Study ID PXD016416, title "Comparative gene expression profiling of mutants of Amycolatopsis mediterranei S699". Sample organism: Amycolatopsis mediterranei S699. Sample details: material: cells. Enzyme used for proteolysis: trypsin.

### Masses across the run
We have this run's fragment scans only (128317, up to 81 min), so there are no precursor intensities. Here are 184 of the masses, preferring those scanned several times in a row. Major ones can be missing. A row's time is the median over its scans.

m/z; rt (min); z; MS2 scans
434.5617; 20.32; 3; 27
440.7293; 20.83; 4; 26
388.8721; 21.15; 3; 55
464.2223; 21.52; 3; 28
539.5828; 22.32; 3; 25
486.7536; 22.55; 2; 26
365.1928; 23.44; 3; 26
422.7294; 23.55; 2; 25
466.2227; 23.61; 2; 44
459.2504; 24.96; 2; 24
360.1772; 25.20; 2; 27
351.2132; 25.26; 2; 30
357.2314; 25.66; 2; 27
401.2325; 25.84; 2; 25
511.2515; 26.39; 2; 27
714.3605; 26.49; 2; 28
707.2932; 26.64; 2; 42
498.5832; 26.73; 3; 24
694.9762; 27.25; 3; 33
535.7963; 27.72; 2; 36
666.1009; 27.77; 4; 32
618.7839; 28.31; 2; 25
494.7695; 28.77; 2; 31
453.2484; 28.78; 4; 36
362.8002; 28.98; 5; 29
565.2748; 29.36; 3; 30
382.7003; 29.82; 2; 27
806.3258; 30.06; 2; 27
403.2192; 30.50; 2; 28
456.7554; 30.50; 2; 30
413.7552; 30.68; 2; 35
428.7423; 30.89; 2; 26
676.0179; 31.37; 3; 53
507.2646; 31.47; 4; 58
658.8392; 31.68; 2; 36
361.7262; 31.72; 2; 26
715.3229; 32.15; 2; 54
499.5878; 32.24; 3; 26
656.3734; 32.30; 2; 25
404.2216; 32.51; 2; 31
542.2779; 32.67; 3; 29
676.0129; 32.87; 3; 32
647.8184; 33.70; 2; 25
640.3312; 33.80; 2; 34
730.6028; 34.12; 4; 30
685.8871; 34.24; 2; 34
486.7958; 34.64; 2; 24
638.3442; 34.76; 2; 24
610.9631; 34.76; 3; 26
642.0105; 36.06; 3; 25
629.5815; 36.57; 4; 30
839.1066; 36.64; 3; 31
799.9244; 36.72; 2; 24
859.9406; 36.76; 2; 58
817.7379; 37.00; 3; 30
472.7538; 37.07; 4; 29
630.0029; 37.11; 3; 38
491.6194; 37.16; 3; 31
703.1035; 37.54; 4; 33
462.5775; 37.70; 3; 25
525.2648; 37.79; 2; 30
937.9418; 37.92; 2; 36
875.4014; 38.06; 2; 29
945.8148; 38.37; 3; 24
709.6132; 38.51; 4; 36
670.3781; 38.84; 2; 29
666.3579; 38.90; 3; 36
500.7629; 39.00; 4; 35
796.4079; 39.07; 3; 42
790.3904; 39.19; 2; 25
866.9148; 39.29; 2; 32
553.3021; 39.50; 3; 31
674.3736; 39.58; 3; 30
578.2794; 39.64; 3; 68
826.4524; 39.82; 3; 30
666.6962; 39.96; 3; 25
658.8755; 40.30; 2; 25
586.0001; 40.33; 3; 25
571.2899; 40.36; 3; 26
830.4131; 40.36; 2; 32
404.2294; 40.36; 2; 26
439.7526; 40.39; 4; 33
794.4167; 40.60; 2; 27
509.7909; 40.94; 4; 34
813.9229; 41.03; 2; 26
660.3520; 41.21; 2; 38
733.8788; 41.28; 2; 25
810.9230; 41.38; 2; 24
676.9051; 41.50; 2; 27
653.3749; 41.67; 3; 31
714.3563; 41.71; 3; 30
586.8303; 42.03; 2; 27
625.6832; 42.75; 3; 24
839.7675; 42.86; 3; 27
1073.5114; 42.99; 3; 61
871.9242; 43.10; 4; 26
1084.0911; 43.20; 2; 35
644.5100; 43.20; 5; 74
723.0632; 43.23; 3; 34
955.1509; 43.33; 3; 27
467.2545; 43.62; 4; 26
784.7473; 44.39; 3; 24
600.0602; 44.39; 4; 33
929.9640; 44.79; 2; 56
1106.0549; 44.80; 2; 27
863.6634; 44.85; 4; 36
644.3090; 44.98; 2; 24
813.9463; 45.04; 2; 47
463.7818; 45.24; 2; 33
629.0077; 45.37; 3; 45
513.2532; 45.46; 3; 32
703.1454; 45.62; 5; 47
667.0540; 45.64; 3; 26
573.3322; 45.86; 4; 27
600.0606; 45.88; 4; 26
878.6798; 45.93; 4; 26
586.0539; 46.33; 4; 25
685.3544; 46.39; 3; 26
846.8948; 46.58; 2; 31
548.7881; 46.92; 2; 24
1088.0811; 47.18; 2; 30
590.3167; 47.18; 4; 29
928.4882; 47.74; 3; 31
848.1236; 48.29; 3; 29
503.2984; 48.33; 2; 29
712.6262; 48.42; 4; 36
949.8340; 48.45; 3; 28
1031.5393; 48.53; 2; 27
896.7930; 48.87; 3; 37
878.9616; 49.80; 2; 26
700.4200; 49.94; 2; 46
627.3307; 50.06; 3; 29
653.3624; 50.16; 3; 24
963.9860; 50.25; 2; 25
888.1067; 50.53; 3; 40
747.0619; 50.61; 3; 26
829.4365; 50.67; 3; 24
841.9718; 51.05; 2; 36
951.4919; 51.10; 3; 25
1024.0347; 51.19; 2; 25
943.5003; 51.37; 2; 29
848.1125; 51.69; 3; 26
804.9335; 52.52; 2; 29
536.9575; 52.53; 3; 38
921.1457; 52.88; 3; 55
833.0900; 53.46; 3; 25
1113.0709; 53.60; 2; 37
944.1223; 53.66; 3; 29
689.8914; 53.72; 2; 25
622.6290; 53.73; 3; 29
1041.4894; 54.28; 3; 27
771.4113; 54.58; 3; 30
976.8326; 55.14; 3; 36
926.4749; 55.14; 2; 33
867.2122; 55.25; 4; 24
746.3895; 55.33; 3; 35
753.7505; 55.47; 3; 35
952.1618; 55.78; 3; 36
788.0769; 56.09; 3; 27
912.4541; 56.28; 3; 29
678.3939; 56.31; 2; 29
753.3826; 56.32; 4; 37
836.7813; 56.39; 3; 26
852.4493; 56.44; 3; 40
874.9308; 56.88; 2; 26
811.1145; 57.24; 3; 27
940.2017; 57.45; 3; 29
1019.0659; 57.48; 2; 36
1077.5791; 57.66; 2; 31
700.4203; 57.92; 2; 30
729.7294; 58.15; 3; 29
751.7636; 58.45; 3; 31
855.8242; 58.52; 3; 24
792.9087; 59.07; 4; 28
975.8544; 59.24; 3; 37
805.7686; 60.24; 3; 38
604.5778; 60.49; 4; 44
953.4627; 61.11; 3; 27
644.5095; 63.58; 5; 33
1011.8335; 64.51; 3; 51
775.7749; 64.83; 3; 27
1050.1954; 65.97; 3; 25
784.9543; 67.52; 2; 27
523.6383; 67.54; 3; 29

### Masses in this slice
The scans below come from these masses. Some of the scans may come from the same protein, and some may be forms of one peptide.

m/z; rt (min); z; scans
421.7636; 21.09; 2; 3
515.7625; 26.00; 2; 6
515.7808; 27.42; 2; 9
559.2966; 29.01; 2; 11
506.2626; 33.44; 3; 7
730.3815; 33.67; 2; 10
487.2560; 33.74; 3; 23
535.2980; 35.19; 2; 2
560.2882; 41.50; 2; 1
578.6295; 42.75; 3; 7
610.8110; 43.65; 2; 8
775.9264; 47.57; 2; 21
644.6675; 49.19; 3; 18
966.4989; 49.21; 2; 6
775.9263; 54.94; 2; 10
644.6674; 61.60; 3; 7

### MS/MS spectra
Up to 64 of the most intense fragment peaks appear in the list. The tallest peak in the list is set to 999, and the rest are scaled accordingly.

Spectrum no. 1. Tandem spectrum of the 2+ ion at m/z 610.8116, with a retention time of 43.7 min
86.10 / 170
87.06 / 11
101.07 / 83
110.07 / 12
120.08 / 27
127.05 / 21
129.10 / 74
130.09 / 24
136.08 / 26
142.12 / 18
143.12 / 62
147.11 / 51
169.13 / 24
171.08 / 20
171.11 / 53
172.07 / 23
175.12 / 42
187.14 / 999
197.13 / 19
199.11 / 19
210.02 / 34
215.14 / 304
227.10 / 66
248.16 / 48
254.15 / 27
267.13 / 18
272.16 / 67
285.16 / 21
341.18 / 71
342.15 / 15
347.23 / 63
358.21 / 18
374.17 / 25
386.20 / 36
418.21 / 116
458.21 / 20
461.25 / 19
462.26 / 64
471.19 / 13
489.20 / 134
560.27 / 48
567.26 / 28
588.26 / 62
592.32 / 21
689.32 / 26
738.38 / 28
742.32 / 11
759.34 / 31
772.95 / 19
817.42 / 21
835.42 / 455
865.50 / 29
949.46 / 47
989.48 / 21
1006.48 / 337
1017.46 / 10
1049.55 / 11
Matched peaks:
147.11: y1+ +K
248.16: y2+ +T
347.23: y3+ +V
462.26: y4+ +D
835.42: y7+ +PEF
418.21: y7++
949.46: y8+ +N
1006.48: y9+ +G
215.14: b2+ +TL
272.16: b3+ +G
386.20: b4+ +N
129.10: y1-H2O+
130.09: y1-NH3+
197.13: b2-H2O+
254.15: b3-H2O+
187.14: a2+
358.21: a4+
143.12: internal LG-CO
171.11: internal LG
172.07: internal GN
199.11: internal PE-CO
227.10: internal PE
285.16: internal LGN
374.17: internal PEF
489.20: internal PEFD
588.26: internal PEFDV
86.10: imm L/I
87.06: imm N
120.08: imm F
Call: TLGNPEFDVTK
Conf.: 99%
Alternatives: none
Source protein: Trigger factor (tig, A0A9R0UC52)

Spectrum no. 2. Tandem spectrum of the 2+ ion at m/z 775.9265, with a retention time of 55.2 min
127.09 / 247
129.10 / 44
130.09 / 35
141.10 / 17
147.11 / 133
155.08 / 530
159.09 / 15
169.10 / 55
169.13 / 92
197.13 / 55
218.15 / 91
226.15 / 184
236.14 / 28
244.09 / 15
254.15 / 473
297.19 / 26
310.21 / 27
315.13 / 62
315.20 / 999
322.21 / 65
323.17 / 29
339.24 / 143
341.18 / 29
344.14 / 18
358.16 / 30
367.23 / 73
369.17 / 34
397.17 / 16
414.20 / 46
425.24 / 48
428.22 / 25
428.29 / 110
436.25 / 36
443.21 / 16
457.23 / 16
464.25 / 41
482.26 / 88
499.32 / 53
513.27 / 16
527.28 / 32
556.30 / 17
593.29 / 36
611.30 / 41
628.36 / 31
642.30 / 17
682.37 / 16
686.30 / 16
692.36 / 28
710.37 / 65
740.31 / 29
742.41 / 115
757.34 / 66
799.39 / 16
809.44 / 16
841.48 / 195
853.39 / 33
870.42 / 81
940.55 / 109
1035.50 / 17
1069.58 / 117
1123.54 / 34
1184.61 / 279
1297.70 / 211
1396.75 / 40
Matched peaks:
147.11: y1+ +K
218.15: y2+ +A
315.20: y3+ +P
428.29: y4+ +I
499.32: y5+ +A
628.36: y6+ +E
742.41: y7+ +N
841.48: y8+ +V
940.55: y9+ +V
1069.58: y10+ +E
1184.61: y11+ +D
1297.70: y12+ +L
1396.75: y13+ +V
155.08: b2+ +GP
254.15: b3+ +V
367.23: b4+ +L
482.26: b5+ +D
611.30: b6+ +E
710.37: b7+ +V
809.44: b8+ +V
129.10: y1-H2O+
130.09: y1-NH3+
297.19: y3-H2O+
236.14: b3-H2O+
464.25: b5-H2O+
593.29: b6-H2O+
692.36: b7-H2O+
1035.50: b10-NH3+
127.09: a2+
226.15: a3+
339.24: a4+
682.37: a7+
141.10: internal PA-CO
169.10: internal PA
169.13: internal PV-CO
197.13: internal PV
244.09: internal NE
310.21: internal PVL
315.13: internal NEA
344.14: internal DEV
358.16: internal LDE
414.20: internal VNEA
425.24: internal PVLD
443.21: internal DEVV
457.23: internal VLDE
Call: GPVLDEVVNEAIPAK
Conf.: 99%
Alternatives: none
Source protein: Trigger factor (tig, A0A9R0UC52)

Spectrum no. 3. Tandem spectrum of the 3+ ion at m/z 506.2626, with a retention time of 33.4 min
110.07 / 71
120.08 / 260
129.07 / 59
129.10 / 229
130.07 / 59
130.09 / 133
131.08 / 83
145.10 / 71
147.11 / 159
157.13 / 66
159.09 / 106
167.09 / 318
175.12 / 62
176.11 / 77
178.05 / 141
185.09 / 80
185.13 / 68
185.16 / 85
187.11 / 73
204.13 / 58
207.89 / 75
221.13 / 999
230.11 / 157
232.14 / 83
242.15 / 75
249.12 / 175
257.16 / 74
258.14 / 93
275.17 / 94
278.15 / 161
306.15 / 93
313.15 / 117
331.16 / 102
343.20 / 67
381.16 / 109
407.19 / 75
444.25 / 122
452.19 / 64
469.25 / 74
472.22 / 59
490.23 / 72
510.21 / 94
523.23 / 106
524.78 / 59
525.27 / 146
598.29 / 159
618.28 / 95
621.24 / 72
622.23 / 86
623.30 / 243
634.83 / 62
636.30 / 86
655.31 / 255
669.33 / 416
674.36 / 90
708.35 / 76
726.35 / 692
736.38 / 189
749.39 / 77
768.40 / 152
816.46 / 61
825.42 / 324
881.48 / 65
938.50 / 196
Matched peaks:
147.11: y1+ +K
204.13: y2+ +G
275.17: y3+ +A
469.25: y4+ +H(cam)
598.29: y5+ +E
655.31: y6+ +G
726.35: y7+ +A
825.42: y8+ +V
938.50: y9+ +L
634.83: y12++ +TTQ
249.12: b2+ +TF
129.10: y1-H2O+
130.09: y1-NH3+
187.11: y2-NH3+
257.16: y3-H2O+
258.14: y3-NH3+
524.78: y10-H2O++
525.27: y10-NH3++
674.36: b6-H2O+
221.13: a2+
129.07: internal AG
230.11: internal TQ
242.15: internal QL
313.15: internal TTQ-H2O
331.16: internal TTQ
343.20: internal TQL
444.25: internal TTQL
452.19: internal AGEH(cam)
110.07: imm H
120.08: imm F
Call: TFTTQLVAGEH(cam)AGK
Conf.: 70%
Alternatives: none
Source protein: Trigger factor (tig, A0A9R0UC52), if the peptide is right

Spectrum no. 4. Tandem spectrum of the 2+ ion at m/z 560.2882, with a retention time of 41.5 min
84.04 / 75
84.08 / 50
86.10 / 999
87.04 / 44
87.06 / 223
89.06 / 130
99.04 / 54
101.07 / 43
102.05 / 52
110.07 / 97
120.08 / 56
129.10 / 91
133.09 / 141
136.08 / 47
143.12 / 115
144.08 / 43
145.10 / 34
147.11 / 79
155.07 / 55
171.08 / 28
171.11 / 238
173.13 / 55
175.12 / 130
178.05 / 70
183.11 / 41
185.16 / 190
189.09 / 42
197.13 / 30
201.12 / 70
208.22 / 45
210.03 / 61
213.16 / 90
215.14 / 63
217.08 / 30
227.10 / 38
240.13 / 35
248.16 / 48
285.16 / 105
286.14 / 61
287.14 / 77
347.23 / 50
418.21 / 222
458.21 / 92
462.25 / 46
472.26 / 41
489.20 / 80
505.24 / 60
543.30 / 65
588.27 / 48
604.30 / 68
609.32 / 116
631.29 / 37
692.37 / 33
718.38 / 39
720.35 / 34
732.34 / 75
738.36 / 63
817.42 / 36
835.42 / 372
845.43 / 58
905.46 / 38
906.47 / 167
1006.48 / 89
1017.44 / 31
Compared with scan 1, this peptide measures about 101.05 Da lighter. Shared peaks include that scan's y1+, y2+, y3+, y4+, y7+, y7++ and y9+. Moved by the same mass: scan 1's b3+ to 171.11 (b2+ here), b4+ to 285.16 (b3+ here).
Matched peaks:
147.11: y1+ +K
248.16: y2+ +T
347.23: y3+ +V
462.25: y4+ +D
609.32: y5+ +F
738.36: y6+ +E
835.42: y7+ +P
418.21: y7++
1006.48: y9+ +GN
171.11: b2+ +LG
285.16: b3+ +N
129.10: y1-H2O+
720.35: y6-H2O+
143.12: a2+
173.13: internal VT-CO
183.11: internal VT-H2O
201.12: internal VT
227.10: internal PE
489.20: internal PEFD
588.27: internal PEFDV
84.04: imm E-H2O
84.08: imm K-NH3
86.10: imm L/I
87.06: imm N
102.05: imm E
120.08: imm F
Call: LGNPEFDVTK
Conf.: 99%
Alternatives: none
Source protein: Trigger factor (tig, A0A9R0UC52)

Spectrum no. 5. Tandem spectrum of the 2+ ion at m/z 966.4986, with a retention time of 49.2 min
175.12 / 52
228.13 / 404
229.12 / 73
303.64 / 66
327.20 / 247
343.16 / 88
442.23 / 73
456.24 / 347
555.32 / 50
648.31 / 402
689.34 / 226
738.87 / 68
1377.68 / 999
Matched peaks:
175.12: y1+ +R
648.31: y5+
1377.68: y11+
689.34: y11++
738.87: y12++ +V
228.13: b2+ +IN
327.20: b3+ +V
456.24: b4+ +E
555.32: b5+ +V
229.12: internal VE
343.16: internal NVE
442.23: internal NVEV
Call: INVEVPFDELKPNFDR
Conf.: 90%
Alternatives: none
Source protein: Trigger factor (tig, A0A9R0UC52)

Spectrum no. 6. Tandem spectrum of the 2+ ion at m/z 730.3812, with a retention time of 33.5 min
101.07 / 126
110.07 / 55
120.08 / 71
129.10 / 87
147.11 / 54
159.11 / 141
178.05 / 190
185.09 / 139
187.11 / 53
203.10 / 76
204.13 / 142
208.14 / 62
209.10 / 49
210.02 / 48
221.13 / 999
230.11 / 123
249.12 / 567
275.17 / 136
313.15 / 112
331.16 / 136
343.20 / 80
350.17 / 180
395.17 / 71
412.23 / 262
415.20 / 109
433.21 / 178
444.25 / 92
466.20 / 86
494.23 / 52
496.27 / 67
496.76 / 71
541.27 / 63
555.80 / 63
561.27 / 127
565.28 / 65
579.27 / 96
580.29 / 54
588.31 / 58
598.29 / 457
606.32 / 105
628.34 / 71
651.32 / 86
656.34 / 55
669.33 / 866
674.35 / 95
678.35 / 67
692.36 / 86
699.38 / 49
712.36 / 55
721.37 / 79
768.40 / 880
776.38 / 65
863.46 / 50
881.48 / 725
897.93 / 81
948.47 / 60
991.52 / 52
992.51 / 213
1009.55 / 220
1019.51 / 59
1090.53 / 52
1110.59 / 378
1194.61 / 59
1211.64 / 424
Matched peaks:
147.11: y1+ +K
204.13: y2+ +G
275.17: y3+ +A
412.23: y4+ +H
598.29: y6+ +GE
669.33: y7+ +A
768.40: y8+ +V
881.48: y9+ +L
1009.55: y10+ +Q
1110.59: y11+ +T
555.80: y11++
1211.64: y12+ +T
606.32: y12++
249.12: b2+ +TF
350.17: b3+ +T
692.36: b6+ +TQL
129.10: y1-H2O+
187.11: y2-NH3+
651.32: y7-H2O+
991.52: y10-H2O+
992.51: y10-NH3+
496.27: y10-H2O++
496.76: y10-NH3++
1194.61: y12-NH3+
433.21: b4-H2O+
561.27: b5-H2O+
674.35: b6-H2O+
221.13: a2+
721.37: precursor-H2O++
185.09: internal TT-H2O
203.10: internal TT
209.10: internal HA
230.11: internal TQ
313.15: internal TTQ-H2O
331.16: internal TTQ
343.20: internal TQL
395.17: internal AGEH
444.25: internal TTQL
101.07: imm Q
110.07: imm H
120.08: imm F
Call: TFTTQLVAGEHAGK
Conf.: 99%
Alternatives: none
Source protein: Trigger factor (tig, A0A9R0UC52)

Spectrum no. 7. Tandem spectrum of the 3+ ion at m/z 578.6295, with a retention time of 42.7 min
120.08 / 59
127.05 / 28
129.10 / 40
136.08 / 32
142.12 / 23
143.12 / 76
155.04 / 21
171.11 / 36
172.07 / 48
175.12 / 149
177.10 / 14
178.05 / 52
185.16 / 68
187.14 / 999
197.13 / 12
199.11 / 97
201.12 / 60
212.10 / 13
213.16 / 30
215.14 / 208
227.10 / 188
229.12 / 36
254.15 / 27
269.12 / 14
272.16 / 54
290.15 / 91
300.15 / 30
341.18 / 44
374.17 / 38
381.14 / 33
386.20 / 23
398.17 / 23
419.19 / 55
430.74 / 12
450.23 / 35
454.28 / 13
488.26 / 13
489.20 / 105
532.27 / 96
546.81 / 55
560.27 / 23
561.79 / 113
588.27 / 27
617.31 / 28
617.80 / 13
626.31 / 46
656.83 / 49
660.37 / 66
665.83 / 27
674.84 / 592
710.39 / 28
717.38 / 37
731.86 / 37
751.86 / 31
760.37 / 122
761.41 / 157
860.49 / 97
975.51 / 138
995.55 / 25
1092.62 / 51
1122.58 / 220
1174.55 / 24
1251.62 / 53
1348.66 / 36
Compared with scan 1, the neutral mass is about 513.26 Da heavier. Shared peaks include scan 1's b2+, b3+ and b4+. Moved by the same mass: that scan's y1+ to 660.37 (y5+ here), y2+ to 761.41 (y6+ here), y3+ to 860.49 (y7+ here), y4+ to 975.51 (y8+ here), y7+ to 1348.66 (y11+ here).
Matched peaks:
175.12: y1+ +R
290.15: y2+ +D
419.19: y3+ +E
532.27: y4+ +L
660.37: y5+ +K
761.41: y6+ +T
860.49: y7+ +V
430.74: y7++
975.51: y8+ +D
488.26: y8++
1122.58: y9+ +F
561.79: y9++
1251.62: y10+ +E
626.31: y10++
1348.66: y11+ +P
674.84: y11++
731.86: y12++ +N
760.37: y13++ +G
215.14: b2+ +TL
272.16: b3+ +G
386.20: b4+ +N
617.31: y10-H2O++
617.80: y10-NH3++
751.86: y13-NH3++
197.13: b2-H2O+
254.15: b3-H2O+
187.14: a2+
143.12: internal LG-CO
171.11: internal LG
172.07: internal GN
199.11: internal PE-CO
201.12: internal VT
212.10: internal NP
227.10: internal PE
269.12: internal GNP
374.17: internal PEF
398.17: internal GNPE
489.20: internal PEFD
588.27: internal PEFDV
120.08: imm F
Call: TLGNPEFDVTKLEDR
Conf.: 99%
Alternatives: none
Source protein: Trigger factor (tig, A0A9R0UC52)

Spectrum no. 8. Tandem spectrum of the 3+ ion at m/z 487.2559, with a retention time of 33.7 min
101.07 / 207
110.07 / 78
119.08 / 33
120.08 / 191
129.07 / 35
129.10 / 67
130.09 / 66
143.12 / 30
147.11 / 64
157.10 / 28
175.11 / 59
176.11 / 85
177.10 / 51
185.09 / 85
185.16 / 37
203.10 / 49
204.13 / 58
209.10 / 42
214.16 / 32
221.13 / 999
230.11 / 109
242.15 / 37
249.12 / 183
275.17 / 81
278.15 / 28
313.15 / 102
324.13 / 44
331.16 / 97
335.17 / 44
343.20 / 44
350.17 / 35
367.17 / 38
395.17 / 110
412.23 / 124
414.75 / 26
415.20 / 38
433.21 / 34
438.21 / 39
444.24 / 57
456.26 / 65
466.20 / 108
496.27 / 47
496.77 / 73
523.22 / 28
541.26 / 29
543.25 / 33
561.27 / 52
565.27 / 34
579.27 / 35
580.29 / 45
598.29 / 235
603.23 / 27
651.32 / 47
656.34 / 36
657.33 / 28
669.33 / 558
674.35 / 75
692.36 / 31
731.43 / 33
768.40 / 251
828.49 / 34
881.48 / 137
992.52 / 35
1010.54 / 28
The same neutral mass as scan 6, in a different charge state and at about the same time. Shared peaks include that scan's y1+, y2+, y3+, y4+, y6+, y7+, y8+ and y9+.
Matched peaks:
147.11: y1+ +K
204.13: y2+ +G
275.17: y3+ +A
412.23: y4+ +H
598.29: y6+ +GE
669.33: y7+ +A
335.17: y7++
768.40: y8+ +V
881.48: y9+ +L
249.12: b2+ +TF
350.17: b3+ +T
579.27: b5+ +TQ
692.36: b6+ +L
657.33: b13++
129.10: y1-H2O+
130.09: y1-NH3+
580.29: y6-H2O+
651.32: y7-H2O+
992.52: y10-NH3+
496.27: y10-H2O++
433.21: b4-H2O+
561.27: b5-H2O+
674.35: b6-H2O+
221.13: a2+
129.07: internal AG
175.11: internal TT-CO
185.09: internal TT-H2O
203.10: internal TT
209.10: internal HA
214.16: internal QL-CO
230.11: internal TQ
242.15: internal QL
313.15: internal TTQ-H2O
324.13: internal GEH
331.16: internal TTQ
343.20: internal TQL
395.17: internal AGEH
444.24: internal TTQL
101.07: imm Q
110.07: imm H
120.08: imm F
Call: TFTTQLVAGEHAGK
Conf.: 99%
Alternatives: none
Source protein: Trigger factor (tig, A0A9R0UC52)

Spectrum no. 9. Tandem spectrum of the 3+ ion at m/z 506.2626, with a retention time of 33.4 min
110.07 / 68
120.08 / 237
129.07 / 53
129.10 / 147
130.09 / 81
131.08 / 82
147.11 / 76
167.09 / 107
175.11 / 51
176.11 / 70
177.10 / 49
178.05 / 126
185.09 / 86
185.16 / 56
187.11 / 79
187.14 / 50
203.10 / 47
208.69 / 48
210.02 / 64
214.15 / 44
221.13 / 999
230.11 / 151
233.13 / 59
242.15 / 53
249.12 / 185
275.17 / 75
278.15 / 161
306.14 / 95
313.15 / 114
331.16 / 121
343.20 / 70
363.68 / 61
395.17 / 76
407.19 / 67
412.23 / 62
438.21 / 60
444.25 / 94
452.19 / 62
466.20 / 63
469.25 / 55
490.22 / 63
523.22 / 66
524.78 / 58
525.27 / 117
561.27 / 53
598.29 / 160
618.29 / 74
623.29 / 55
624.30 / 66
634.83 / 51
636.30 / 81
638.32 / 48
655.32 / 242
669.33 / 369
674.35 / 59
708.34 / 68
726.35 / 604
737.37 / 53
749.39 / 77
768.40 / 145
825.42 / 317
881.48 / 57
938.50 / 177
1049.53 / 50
Against scan 6, the neutral mass is about 57.02 Da heavier. Shared peaks include scan 6's b2+, y1+ and y3+. Shifted by that mass: scan 6's y4+ to 469.25, y6+ to 655.32, y7+ to 726.35, y8+ to 825.42, y9+ to 938.50.
Matched peaks:
147.11: y1+ +K
275.17: y3+ +AG
469.25: y4+ +H(cam)
598.29: y5+ +E
655.32: y6+ +G
726.35: y7+ +A
363.68: y7++
825.42: y8+ +V
938.50: y9+ +L
634.83: y12++ +TTQ
249.12: b2+ +TF
129.10: y1-H2O+
130.09: y1-NH3+
187.11: y2-NH3+
708.34: y7-H2O+
1049.53: y10-NH3+
524.78: y10-H2O++
525.27: y10-NH3++
561.27: b5-H2O+
674.35: b6-H2O+
221.13: a2+
129.07: internal AG
175.11: internal TT-CO
185.09: internal TT-H2O
203.10: internal TT
214.15: internal QL-CO
230.11: internal TQ
242.15: internal QL
313.15: internal TTQ-H2O
331.16: internal TTQ
343.20: internal TQL
395.17: internal EH(cam)A
444.25: internal TTQL
452.19: internal AGEH(cam)
110.07: imm H
120.08: imm F
Call: TFTTQLVAGEH(cam)AGK
Conf.: 60%
Alternatives: TFTTQLVAGE(cam)HAGK - 15%
The peaks do not settle the modification site.
Source protein: Trigger factor (tig, A0A9R0UC52), if the peptide is right

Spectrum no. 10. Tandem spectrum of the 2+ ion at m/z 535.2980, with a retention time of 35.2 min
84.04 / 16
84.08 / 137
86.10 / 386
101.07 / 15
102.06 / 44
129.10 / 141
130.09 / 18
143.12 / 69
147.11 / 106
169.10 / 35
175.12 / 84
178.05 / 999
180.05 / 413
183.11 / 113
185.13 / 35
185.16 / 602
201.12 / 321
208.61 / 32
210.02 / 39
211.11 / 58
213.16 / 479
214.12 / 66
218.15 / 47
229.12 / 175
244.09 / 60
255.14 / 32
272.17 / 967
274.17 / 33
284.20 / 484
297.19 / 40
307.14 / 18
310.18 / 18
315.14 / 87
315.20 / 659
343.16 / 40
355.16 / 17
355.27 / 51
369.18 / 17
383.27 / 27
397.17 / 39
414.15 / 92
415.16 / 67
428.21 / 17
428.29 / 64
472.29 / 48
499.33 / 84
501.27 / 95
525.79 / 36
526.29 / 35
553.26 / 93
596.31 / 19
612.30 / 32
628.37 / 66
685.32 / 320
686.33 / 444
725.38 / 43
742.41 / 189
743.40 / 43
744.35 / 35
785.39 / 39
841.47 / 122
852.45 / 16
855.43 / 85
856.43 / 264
Against scan 2, this peptide measures about 481.26 Da lighter. The peaks in common include scan 2's y1+, y2+, y3+, y4+, y5+, y6+, y7+ and y8+. Moved by the same mass: that scan's b7+ to 229.12 (b2+ here).
Matched peaks:
147.11: y1+ +K
218.15: y2+ +A
315.20: y3+ +P
428.29: y4+ +I
499.33: y5+ +A
628.37: y6+ +E
742.41: y7+ +N
841.47: y8+ +V
229.12: b2+ +EV
852.45: b8+
129.10: y1-H2O+
130.09: y1-NH3+
297.19: y3-H2O+
725.38: y7-NH3+
211.11: b2-H2O+
310.18: b3-H2O+
553.26: b5-H2O+
102.06: a1+
201.12: a2+
526.29: precursor-H2O++
343.16: internal VNE
428.21: internal NEAI
84.04: imm E-H2O
84.08: imm K-NH3
86.10: imm L/I
Call: EVVNEAIPAK
Conf.: 99%
Alternatives: none
Source protein: Trigger factor (tig, A0A9R0UC52)

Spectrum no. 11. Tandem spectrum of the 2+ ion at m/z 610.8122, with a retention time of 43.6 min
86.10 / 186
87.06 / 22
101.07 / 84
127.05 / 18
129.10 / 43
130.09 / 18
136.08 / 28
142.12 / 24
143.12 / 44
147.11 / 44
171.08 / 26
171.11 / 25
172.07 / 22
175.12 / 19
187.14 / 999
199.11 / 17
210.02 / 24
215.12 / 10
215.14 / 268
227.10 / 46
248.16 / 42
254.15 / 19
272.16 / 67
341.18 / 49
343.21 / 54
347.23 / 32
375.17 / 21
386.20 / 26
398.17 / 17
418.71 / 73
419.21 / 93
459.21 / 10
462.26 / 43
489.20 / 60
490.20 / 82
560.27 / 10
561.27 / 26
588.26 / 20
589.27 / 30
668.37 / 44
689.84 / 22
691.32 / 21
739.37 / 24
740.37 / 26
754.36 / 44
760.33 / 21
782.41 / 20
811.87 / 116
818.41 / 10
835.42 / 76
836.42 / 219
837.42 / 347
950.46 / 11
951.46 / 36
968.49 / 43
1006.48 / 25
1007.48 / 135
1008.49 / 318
The same precursor as scan 1 and at about the same time. Shared peaks include that scan's b3+, b4+, y1+, y2+, y3+, y4+, y7+ and y9+.
Matched peaks:
147.11: y1+ +K
248.16: y2+ +T
347.23: y3+ +V
462.26: y4+ +D
835.42: y7+ +PEF
1006.48: y9+ +GN
215.14: b2+ +TL
272.16: b3+ +G
386.20: b4+ +N
129.10: y1-H2O+
130.09: y1-NH3+
254.15: b3-H2O+
187.14: a2+
143.12: internal LG-CO
171.11: internal LG
172.07: internal GN
199.11: internal PE-CO
227.10: internal PE
398.17: internal GNPE
489.20: internal PEFD
588.26: internal PEFDV
86.10: imm L/I
87.06: imm N
Call: TLGNPEFDVTK
Conf.: 99%
Alternatives: none
Source protein: Trigger factor (tig, A0A9R0UC52)

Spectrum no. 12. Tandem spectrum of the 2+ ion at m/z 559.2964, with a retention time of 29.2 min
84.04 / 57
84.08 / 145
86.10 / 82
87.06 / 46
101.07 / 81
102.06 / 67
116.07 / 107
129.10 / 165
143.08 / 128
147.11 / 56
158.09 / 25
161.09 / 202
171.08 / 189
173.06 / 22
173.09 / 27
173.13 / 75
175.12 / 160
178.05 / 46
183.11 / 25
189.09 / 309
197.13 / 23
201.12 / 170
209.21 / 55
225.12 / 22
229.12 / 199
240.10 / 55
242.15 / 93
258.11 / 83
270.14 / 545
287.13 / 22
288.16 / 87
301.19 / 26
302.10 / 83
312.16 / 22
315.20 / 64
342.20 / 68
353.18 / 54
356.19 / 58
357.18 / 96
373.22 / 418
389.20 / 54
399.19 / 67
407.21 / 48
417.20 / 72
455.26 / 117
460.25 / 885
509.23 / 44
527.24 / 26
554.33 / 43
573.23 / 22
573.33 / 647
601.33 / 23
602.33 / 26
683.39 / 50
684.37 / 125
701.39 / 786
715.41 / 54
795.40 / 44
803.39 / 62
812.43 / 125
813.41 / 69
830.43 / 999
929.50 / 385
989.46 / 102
Matched peaks:
175.12: y1+ +R
373.22: y3+ +PT
460.25: y4+ +S
573.33: y5+ +L
701.39: y6+ +Q
830.43: y7+ +E
929.50: y8+ +V
189.09: b2+ +ST
288.16: b3+ +V
417.20: b4+ +E
356.19: y3-NH3+
684.37: y6-NH3+
342.20: y6-H2O++
812.43: y7-H2O+
813.41: y7-NH3+
407.21: y7-NH3++
171.08: b2-H2O+
270.14: b3-H2O+
399.19: b4-H2O+
527.24: b5-H2O+
161.09: a2+
389.20: a4+
173.13: internal TV-CO
183.11: internal TV-H2O
201.12: internal TV
229.12: internal VE
240.10: internal EQ-H2O
242.15: internal QL
258.11: internal EQ
357.18: internal VEQ
84.04: imm E-H2O
86.10: imm L/I
101.07: imm Q
102.06: imm E
Call: STVEQLSPTR
Conf.: 99%
Alternatives: none
Source protein: Trigger factor (tig, A0A9R0UC52)

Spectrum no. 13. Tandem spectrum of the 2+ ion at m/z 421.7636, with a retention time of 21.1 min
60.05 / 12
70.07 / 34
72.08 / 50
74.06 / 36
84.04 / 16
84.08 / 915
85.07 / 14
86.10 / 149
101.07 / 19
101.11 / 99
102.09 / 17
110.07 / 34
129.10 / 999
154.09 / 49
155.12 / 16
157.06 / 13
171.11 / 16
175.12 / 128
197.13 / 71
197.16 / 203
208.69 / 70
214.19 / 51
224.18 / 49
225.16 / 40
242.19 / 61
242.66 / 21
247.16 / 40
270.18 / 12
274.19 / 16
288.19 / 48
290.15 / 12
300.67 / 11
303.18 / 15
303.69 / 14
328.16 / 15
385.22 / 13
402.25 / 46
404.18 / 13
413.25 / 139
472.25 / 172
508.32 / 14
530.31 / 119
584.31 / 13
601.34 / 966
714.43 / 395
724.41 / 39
Matched peaks:
175.12: y1+ +R
274.19: y2+ +V
402.25: y3+ +Q
530.31: y4+ +Q
601.34: y5+ +A
714.43: y6+ +I
242.19: b2+ +KI
385.22: y3-NH3+
584.31: y5-NH3+
224.18: b2-H2O+
225.16: b2-NH3+
101.11: a1+
214.19: a2+
413.25: precursor-NH3++
328.16: internal AQQ
72.08: imm V
84.04: imm Q-NH3
84.08: imm K-NH3
86.10: imm L/I
101.07: imm Q
Call: KIAQQVR
Conf.: 99%
Alternatives: none
Source protein: Trigger factor (tig, A0A9R0UC52)

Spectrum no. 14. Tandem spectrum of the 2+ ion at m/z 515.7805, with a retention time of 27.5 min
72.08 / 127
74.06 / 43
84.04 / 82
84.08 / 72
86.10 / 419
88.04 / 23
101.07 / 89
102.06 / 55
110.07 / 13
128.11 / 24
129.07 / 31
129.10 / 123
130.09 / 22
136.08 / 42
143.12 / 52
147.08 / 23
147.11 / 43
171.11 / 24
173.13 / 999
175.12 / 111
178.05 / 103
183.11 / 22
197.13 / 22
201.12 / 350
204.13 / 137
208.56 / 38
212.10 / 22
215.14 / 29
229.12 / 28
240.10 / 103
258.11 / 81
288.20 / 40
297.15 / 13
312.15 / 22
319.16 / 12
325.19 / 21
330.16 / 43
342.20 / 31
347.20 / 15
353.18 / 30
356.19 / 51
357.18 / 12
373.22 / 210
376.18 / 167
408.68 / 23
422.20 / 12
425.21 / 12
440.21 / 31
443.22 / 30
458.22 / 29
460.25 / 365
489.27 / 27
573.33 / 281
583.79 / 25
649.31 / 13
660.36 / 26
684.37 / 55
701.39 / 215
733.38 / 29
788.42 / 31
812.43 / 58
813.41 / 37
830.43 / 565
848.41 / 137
Relative to scan 12, this peptide measures about 87.03 Da lighter. Recurring here: scan 12's y1+, y3+, y4+, y5+, y6+ and y7+. Moved by the same mass: scan 12's b3+ to 201.12 (b2+ here), b4+ to 330.16 (b3+ here).
Matched peaks:
175.12: y1+ +R
373.22: y3+ +PT
460.25: y4+ +S
573.33: y5+ +L
701.39: y6+ +Q
830.43: y7+ +E
201.12: b2+ +TV
330.16: b3+ +E
458.22: b4+ +Q
356.19: y3-NH3+
443.22: y4-NH3+
684.37: y6-NH3+
342.20: y6-H2O++
812.43: y7-H2O+
813.41: y7-NH3+
183.11: b2-H2O+
312.15: b3-H2O+
440.21: b4-H2O+
74.06: a1+
173.13: a2+
229.12: internal VE
240.10: internal EQ-H2O
258.11: internal EQ
357.18: internal VEQ
72.08: imm V
84.04: imm E-H2O
86.10: imm L/I
101.07: imm Q
102.06: imm E
Call: TVEQLSPTR
Conf.: 99%
Alternatives: none
Source protein: Trigger factor (tig, A0A9R0UC52)

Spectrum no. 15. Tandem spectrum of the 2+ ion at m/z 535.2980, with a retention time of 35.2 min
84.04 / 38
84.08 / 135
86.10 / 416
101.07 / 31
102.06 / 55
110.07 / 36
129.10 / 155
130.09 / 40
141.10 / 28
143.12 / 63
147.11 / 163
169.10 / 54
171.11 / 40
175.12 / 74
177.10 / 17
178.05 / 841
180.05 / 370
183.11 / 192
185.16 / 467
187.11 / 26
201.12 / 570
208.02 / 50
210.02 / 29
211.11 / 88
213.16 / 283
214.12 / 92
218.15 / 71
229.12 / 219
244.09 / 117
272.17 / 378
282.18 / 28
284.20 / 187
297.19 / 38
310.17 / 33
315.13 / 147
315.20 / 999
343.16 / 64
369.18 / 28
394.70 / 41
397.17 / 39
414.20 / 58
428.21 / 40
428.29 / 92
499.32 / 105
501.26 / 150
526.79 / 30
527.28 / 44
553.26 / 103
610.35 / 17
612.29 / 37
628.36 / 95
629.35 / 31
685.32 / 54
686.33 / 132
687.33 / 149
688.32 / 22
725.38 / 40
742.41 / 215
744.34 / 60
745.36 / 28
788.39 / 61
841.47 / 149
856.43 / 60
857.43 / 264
The same precursor as scan 10 and at about the same time. Shared peaks include that scan's y1+, y2+, y3+, y4+, y5+, y6+, y7+ and y8+.
Matched peaks:
147.11: y1+ +K
218.15: y2+ +A
315.20: y3+ +P
428.29: y4+ +I
499.32: y5+ +A
628.36: y6+ +E
742.41: y7+ +N
841.47: y8+ +V
229.12: b2+ +EV
129.10: y1-H2O+
130.09: y1-NH3+
297.19: y3-H2O+
610.35: y6-H2O+
725.38: y7-NH3+
211.11: b2-H2O+
310.17: b3-H2O+
553.26: b5-H2O+
102.06: a1+
201.12: a2+
282.18: internal AIP
343.16: internal VNE
428.21: internal NEAI
84.04: imm E-H2O
84.08: imm K-NH3
86.10: imm L/I
Call: EVVNEAIPAK
Conf.: 99%
Alternatives: none
Source protein: Trigger factor (tig, A0A9R0UC52)

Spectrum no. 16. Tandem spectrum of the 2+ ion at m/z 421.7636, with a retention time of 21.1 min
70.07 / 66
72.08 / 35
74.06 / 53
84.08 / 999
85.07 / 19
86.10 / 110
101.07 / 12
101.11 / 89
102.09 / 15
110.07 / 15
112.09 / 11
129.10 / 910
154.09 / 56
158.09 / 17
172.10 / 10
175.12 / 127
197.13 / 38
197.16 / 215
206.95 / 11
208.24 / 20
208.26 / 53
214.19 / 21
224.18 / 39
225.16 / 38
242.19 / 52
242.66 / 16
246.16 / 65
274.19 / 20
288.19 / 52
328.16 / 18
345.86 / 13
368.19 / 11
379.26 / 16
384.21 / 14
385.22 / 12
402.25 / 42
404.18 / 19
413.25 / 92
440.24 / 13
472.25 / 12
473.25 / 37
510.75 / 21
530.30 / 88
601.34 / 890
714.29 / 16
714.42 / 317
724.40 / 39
The same precursor as scan 13 and at about the same time. Shared peaks include that scan's b2+, y1+, y2+, y3+, y4+, y5+ and y6+.
Matched peaks:
175.12: y1+ +R
274.19: y2+ +V
402.25: y3+ +Q
530.30: y4+ +Q
601.34: y5+ +A
714.42: y6+ +I
242.19: b2+ +KI
158.09: y1-NH3+
385.22: y3-NH3+
224.18: b2-H2O+
225.16: b2-NH3+
101.11: a1+
214.19: a2+
413.25: precursor-NH3++
328.16: internal AQQ
72.08: imm V
84.08: imm K-NH3
86.10: imm L/I
101.07: imm Q
112.09: imm R-NH3
Call: KIAQQVR
Conf.: 99%
Alternatives: none
Source protein: Trigger factor (tig, A0A9R0UC52)

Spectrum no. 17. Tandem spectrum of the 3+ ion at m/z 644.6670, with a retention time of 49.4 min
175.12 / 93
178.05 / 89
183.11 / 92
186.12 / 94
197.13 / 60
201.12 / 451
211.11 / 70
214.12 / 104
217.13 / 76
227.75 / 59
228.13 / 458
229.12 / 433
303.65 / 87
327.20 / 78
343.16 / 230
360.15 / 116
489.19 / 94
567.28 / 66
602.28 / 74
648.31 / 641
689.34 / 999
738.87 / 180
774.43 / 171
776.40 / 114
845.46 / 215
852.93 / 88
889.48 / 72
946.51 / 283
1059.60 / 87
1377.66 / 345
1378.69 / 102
The same neutral mass as scan 5, in a different charge state and at about the same time. The peaks in common include that scan's b2+, b3+, y1+, y5+, y11+, y11++ and y12++.
Matched peaks:
175.12: y1+ +R
648.31: y5+
776.40: y6+ +K
889.48: y7+ +L
567.28: y9++ +DE
1377.66: y11+ +PF
689.34: y11++
738.87: y12++ +V
852.93: y14++ +VE
228.13: b2+ +IN
327.20: b3+ +V
211.11: b2-NH3+
186.12: internal NV-CO
197.13: internal VP
201.12: internal VE-CO
214.12: internal NV
229.12: internal VE
343.16: internal NVE
360.15: internal PFD
489.19: internal PFDE
602.28: internal PFDEL
Call: INVEVPFDELKPNFDR
Conf.: 99%
Alternatives: none
Source protein: Trigger factor (tig, A0A9R0UC52)

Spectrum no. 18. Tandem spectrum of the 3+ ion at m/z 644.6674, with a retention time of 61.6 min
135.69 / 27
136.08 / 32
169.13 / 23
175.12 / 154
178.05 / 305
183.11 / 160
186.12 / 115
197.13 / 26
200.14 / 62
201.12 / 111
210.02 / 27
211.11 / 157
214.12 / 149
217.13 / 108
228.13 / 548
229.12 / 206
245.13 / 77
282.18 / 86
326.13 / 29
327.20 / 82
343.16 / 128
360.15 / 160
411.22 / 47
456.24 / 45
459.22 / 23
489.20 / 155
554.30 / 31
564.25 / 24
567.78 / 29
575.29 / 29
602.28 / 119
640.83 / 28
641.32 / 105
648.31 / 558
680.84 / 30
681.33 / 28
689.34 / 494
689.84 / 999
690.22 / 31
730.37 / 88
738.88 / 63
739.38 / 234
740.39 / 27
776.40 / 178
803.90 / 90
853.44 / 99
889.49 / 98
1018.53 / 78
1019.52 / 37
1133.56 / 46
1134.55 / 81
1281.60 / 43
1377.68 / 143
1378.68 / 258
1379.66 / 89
Same precursor as scan 17, but 12 min later. Recurring here: scan 17's b3+, y1+, y5+, y6+, y7+, y11+, y11++ and y12++.
Matched peaks:
175.12: y1+ +R
648.31: y5+
776.40: y6+ +K
889.49: y7+ +L
1018.53: y8+ +E
1133.56: y9+ +D
1377.68: y11+ +PF
689.34: y11++
738.88: y12++ +V
228.13: b2+ +IN
327.20: b3+ +V
456.24: b4+ +E
730.37: y12-NH3++
211.11: b2-NH3+
739.38: b13-H2O++
200.14: a2+
169.13: internal VP-CO
186.12: internal NV-CO
197.13: internal VP
201.12: internal VE-CO
214.12: internal NV
217.13: internal PF-CO
229.12: internal VE
245.13: internal PF
343.16: internal NVE
360.15: internal PFD
459.22: internal VPFD
489.20: internal PFDE
602.28: internal PFDEL
Call: INVEVPFDELKPNFDR
Conf.: 99%
Alternatives: none
Source protein: Trigger factor (tig, A0A9R0UC52)

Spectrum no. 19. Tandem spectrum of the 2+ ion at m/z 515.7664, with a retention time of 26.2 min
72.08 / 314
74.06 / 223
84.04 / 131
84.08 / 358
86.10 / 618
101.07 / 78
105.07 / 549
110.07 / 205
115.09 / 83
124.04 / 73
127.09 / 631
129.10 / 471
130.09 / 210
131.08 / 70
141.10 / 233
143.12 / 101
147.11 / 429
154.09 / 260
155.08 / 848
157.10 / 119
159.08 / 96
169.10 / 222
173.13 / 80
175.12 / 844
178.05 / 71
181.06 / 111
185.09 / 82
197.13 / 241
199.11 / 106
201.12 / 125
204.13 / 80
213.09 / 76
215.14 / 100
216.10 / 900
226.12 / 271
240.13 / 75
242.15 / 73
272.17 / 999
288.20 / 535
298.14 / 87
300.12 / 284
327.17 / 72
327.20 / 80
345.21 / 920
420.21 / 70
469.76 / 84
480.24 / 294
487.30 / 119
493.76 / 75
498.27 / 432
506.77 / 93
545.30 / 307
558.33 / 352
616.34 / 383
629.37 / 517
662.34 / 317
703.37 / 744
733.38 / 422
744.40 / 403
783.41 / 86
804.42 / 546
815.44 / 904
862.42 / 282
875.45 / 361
Matched peaks:
175.12: y1+ +R
288.20: y2+ +L
487.30: y4+ +AQ
558.33: y5+ +A
629.37: y6+ +A
744.40: y7+ +D
815.44: y8+ +A
216.10: b2+ +SQ
84.04: imm Q-NH3
86.10: imm L/I
101.07: imm Q
Call: SQADAAAQLR
Conf.: 99%
Alternatives: none
Source protein: histidine kinase (RAM_39020, A0A9R0UCW0)
Likely co-fragmented peptide: APEAGLTTRD [z=2] - b2+ 169.10, b3+ 298.14, y6+ 662.34, y7+ 733.38, y8+ 862.42

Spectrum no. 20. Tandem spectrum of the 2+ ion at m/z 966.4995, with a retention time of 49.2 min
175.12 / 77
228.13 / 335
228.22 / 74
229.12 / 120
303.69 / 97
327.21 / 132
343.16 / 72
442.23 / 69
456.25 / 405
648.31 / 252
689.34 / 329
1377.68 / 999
The same precursor as scan 5 and at about the same time. Recurring here: that scan's b2+, b3+, b4+, y1+, y5+, y11+ and y11++.
Matched peaks:
175.12: y1+ +R
648.31: y5+
1377.68: y11+
689.34: y11++
228.13: b2+ +IN
327.21: b3+ +V
456.25: b4+ +E
229.12: internal VE
343.16: internal NVE
442.23: internal NVEV
Call: INVEVPFDELKPNFDR
Conf.: 90%
Alternatives: none
Source protein: Trigger factor (tig, A0A9R0UC52)

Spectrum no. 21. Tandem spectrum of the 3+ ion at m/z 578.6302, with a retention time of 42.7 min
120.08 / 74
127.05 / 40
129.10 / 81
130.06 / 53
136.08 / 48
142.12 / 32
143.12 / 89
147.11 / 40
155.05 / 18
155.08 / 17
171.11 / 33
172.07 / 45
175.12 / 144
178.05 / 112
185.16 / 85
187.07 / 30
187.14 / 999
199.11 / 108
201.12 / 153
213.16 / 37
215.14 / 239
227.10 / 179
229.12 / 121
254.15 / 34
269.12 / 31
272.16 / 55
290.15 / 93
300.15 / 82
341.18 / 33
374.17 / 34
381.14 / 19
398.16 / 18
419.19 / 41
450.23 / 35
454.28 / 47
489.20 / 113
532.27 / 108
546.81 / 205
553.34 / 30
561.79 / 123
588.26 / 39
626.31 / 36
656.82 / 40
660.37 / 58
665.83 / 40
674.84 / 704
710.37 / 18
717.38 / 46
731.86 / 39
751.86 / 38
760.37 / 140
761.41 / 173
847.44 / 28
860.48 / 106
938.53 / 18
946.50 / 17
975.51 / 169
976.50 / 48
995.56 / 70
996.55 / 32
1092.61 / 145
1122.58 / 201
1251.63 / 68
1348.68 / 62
The same precursor as scan 7 and at about the same time. Recurring here: scan 7's y9+, y9++, y10+, y10++, y11+, y11++, y12++ and y13++.
Matched peaks:
175.12: y1+ +R
290.15: y2+ +D
419.19: y3+ +E
532.27: y4+ +L
660.37: y5+ +K
761.41: y6+ +T
860.48: y7+ +V
975.51: y8+ +D
1122.58: y9+ +F
561.79: y9++
1251.63: y10+ +E
626.31: y10++
1348.68: y11+ +P
674.84: y11++
731.86: y12++ +N
760.37: y13++ +G
215.14: b2+ +TL
272.16: b3+ +G
665.83: y11-H2O++
751.86: y13-NH3++
254.15: b3-H2O+
187.14: a2+
143.12: internal LG-CO
171.11: internal LG
172.07: internal GN
199.11: internal PE-CO
201.12: internal VT
227.10: internal PE
269.12: internal GNP
374.17: internal PEF
398.16: internal GNPE
489.20: internal PEFD
588.26: internal PEFDV
120.08: imm F
Call: TLGNPEFDVTKLEDR
Conf.: 99%
Alternatives: none
Source protein: Trigger factor (tig, A0A9R0UC52)

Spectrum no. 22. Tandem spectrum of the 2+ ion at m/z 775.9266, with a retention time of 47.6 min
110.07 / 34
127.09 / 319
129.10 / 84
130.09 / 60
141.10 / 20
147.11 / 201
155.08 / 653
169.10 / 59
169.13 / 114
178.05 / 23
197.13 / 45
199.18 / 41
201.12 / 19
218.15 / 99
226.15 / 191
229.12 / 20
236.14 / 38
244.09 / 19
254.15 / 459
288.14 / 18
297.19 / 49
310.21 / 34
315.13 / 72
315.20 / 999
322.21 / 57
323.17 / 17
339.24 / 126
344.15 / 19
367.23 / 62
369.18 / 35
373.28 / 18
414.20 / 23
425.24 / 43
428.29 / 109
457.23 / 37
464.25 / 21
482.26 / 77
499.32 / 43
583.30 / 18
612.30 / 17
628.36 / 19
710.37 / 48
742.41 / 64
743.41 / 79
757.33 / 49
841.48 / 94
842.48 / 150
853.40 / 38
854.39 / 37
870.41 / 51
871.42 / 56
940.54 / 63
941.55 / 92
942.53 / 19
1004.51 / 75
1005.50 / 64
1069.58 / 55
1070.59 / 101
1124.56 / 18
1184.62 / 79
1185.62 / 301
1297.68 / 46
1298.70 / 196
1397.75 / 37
Same precursor as scan 2, but 8 min earlier. Shared peaks include that scan's y4+, y5+, y6+, y7+, y8+, y9+, y10+ and y11+.
Matched peaks:
147.11: y1+ +K
218.15: y2+ +A
315.20: y3+ +P
428.29: y4+ +I
499.32: y5+ +A
628.36: y6+ +E
742.41: y7+ +N
841.48: y8+ +V
940.54: y9+ +V
1069.58: y10+ +E
1184.62: y11+ +D
155.08: b2+ +GP
254.15: b3+ +V
367.23: b4+ +L
482.26: b5+ +D
710.37: b7+ +EV
129.10: y1-H2O+
130.09: y1-NH3+
201.12: y2-NH3+
297.19: y3-H2O+
236.14: b3-H2O+
464.25: b5-H2O+
127.09: a2+
226.15: a3+
339.24: a4+
141.10: internal PA-CO
169.10: internal PA
169.13: internal PV-CO
197.13: internal PV
229.12: internal LD
244.09: internal NE
310.21: internal PVL
315.13: internal NEA
344.15: internal DEV
414.20: internal VNEA
425.24: internal PVLD
457.23: internal VLDE
Call: GPVLDEVVNEAIPAK
Conf.: 99%
Alternatives: none
Source protein: Trigger factor (tig, A0A9R0UC52)

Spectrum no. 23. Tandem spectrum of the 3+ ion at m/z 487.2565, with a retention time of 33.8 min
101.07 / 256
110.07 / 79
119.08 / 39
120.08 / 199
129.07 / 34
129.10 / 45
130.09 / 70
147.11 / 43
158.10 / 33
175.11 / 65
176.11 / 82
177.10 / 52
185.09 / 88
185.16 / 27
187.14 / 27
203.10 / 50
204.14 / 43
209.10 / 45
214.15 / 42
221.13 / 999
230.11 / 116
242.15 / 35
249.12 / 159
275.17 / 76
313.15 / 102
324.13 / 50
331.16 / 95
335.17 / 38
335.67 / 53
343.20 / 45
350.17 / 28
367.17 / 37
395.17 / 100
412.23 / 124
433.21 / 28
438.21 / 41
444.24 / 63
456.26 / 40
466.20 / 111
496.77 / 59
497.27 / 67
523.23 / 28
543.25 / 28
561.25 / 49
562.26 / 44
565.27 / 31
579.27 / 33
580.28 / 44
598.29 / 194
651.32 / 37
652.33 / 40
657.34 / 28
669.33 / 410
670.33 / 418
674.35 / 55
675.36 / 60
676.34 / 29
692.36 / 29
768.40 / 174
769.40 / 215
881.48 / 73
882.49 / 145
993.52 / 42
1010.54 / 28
Same neutral mass as scan 6, at another charge and at about the same time. Shared peaks include scan 6's y1+, y2+, y3+, y4+, y6+, y7+, y8+ and y9+.
Matched peaks:
147.11: y1+ +K
204.14: y2+ +G
275.17: y3+ +A
412.23: y4+ +H
598.29: y6+ +GE
669.33: y7+ +A
335.17: y7++
768.40: y8+ +V
881.48: y9+ +L
249.12: b2+ +TF
350.17: b3+ +T
579.27: b5+ +TQ
692.36: b6+ +L
129.10: y1-H2O+
130.09: y1-NH3+
580.28: y6-H2O+
651.32: y7-H2O+
433.21: b4-H2O+
674.35: b6-H2O+
221.13: a2+
129.07: internal AG
175.11: internal TT-CO
185.09: internal TT-H2O
203.10: internal TT
209.10: internal HA
214.15: internal QL-CO
230.11: internal TQ
242.15: internal QL
313.15: internal TTQ-H2O
324.13: internal GEH
331.16: internal TTQ
343.20: internal TQL
395.17: internal AGEH
444.24: internal TTQL
101.07: imm Q
110.07: imm H
120.08: imm F
Call: TFTTQLVAGEHAGK
Conf.: 99%
Alternatives: none
Source protein: Trigger factor (tig, A0A9R0UC52)

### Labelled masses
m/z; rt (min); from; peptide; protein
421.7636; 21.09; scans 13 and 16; KIAQQVR; tig
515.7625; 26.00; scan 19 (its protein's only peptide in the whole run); SQADAAAQLR; histidine kinase (A0A9R0UCW0) (rests on one peptide)
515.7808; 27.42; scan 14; TVEQLSPTR; tig
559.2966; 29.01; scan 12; STVEQLSPTR; tig
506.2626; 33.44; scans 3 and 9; TFTTQLVAGEH(cam)AGK (uncertain); tig, if the peptide is right
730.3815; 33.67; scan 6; TFTTQLVAGEHAGK; tig
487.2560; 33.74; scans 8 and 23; TFTTQLVAGEHAGK; tig
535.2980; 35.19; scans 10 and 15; EVVNEAIPAK; tig
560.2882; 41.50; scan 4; LGNPEFDVTK; tig
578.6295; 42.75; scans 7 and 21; TLGNPEFDVTKLEDR; tig
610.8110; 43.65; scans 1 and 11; TLGNPEFDVTK; tig
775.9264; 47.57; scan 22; GPVLDEVVNEAIPAK; tig
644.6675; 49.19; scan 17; INVEVPFDELKPNFDR; tig
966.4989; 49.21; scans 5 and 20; INVEVPFDELKPNFDR; tig
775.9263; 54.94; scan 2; GPVLDEVVNEAIPAK; tig
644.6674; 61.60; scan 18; INVEVPFDELKPNFDR; tig

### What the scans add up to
- Scans 1, 2, 4, 5, 6, 7, 8, 10, 11, 12, 13, 14, 15, 16, 17, 18, 20, 21, 22 and 23: 10 peptides of Trigger factor (tig, A0A9R0UC52). These scans cover residues 3-12, 15-30, 34-40, 61-75, 87-101 and 213-226 of its 463 residues. Scans 3 and 9 may belong here too.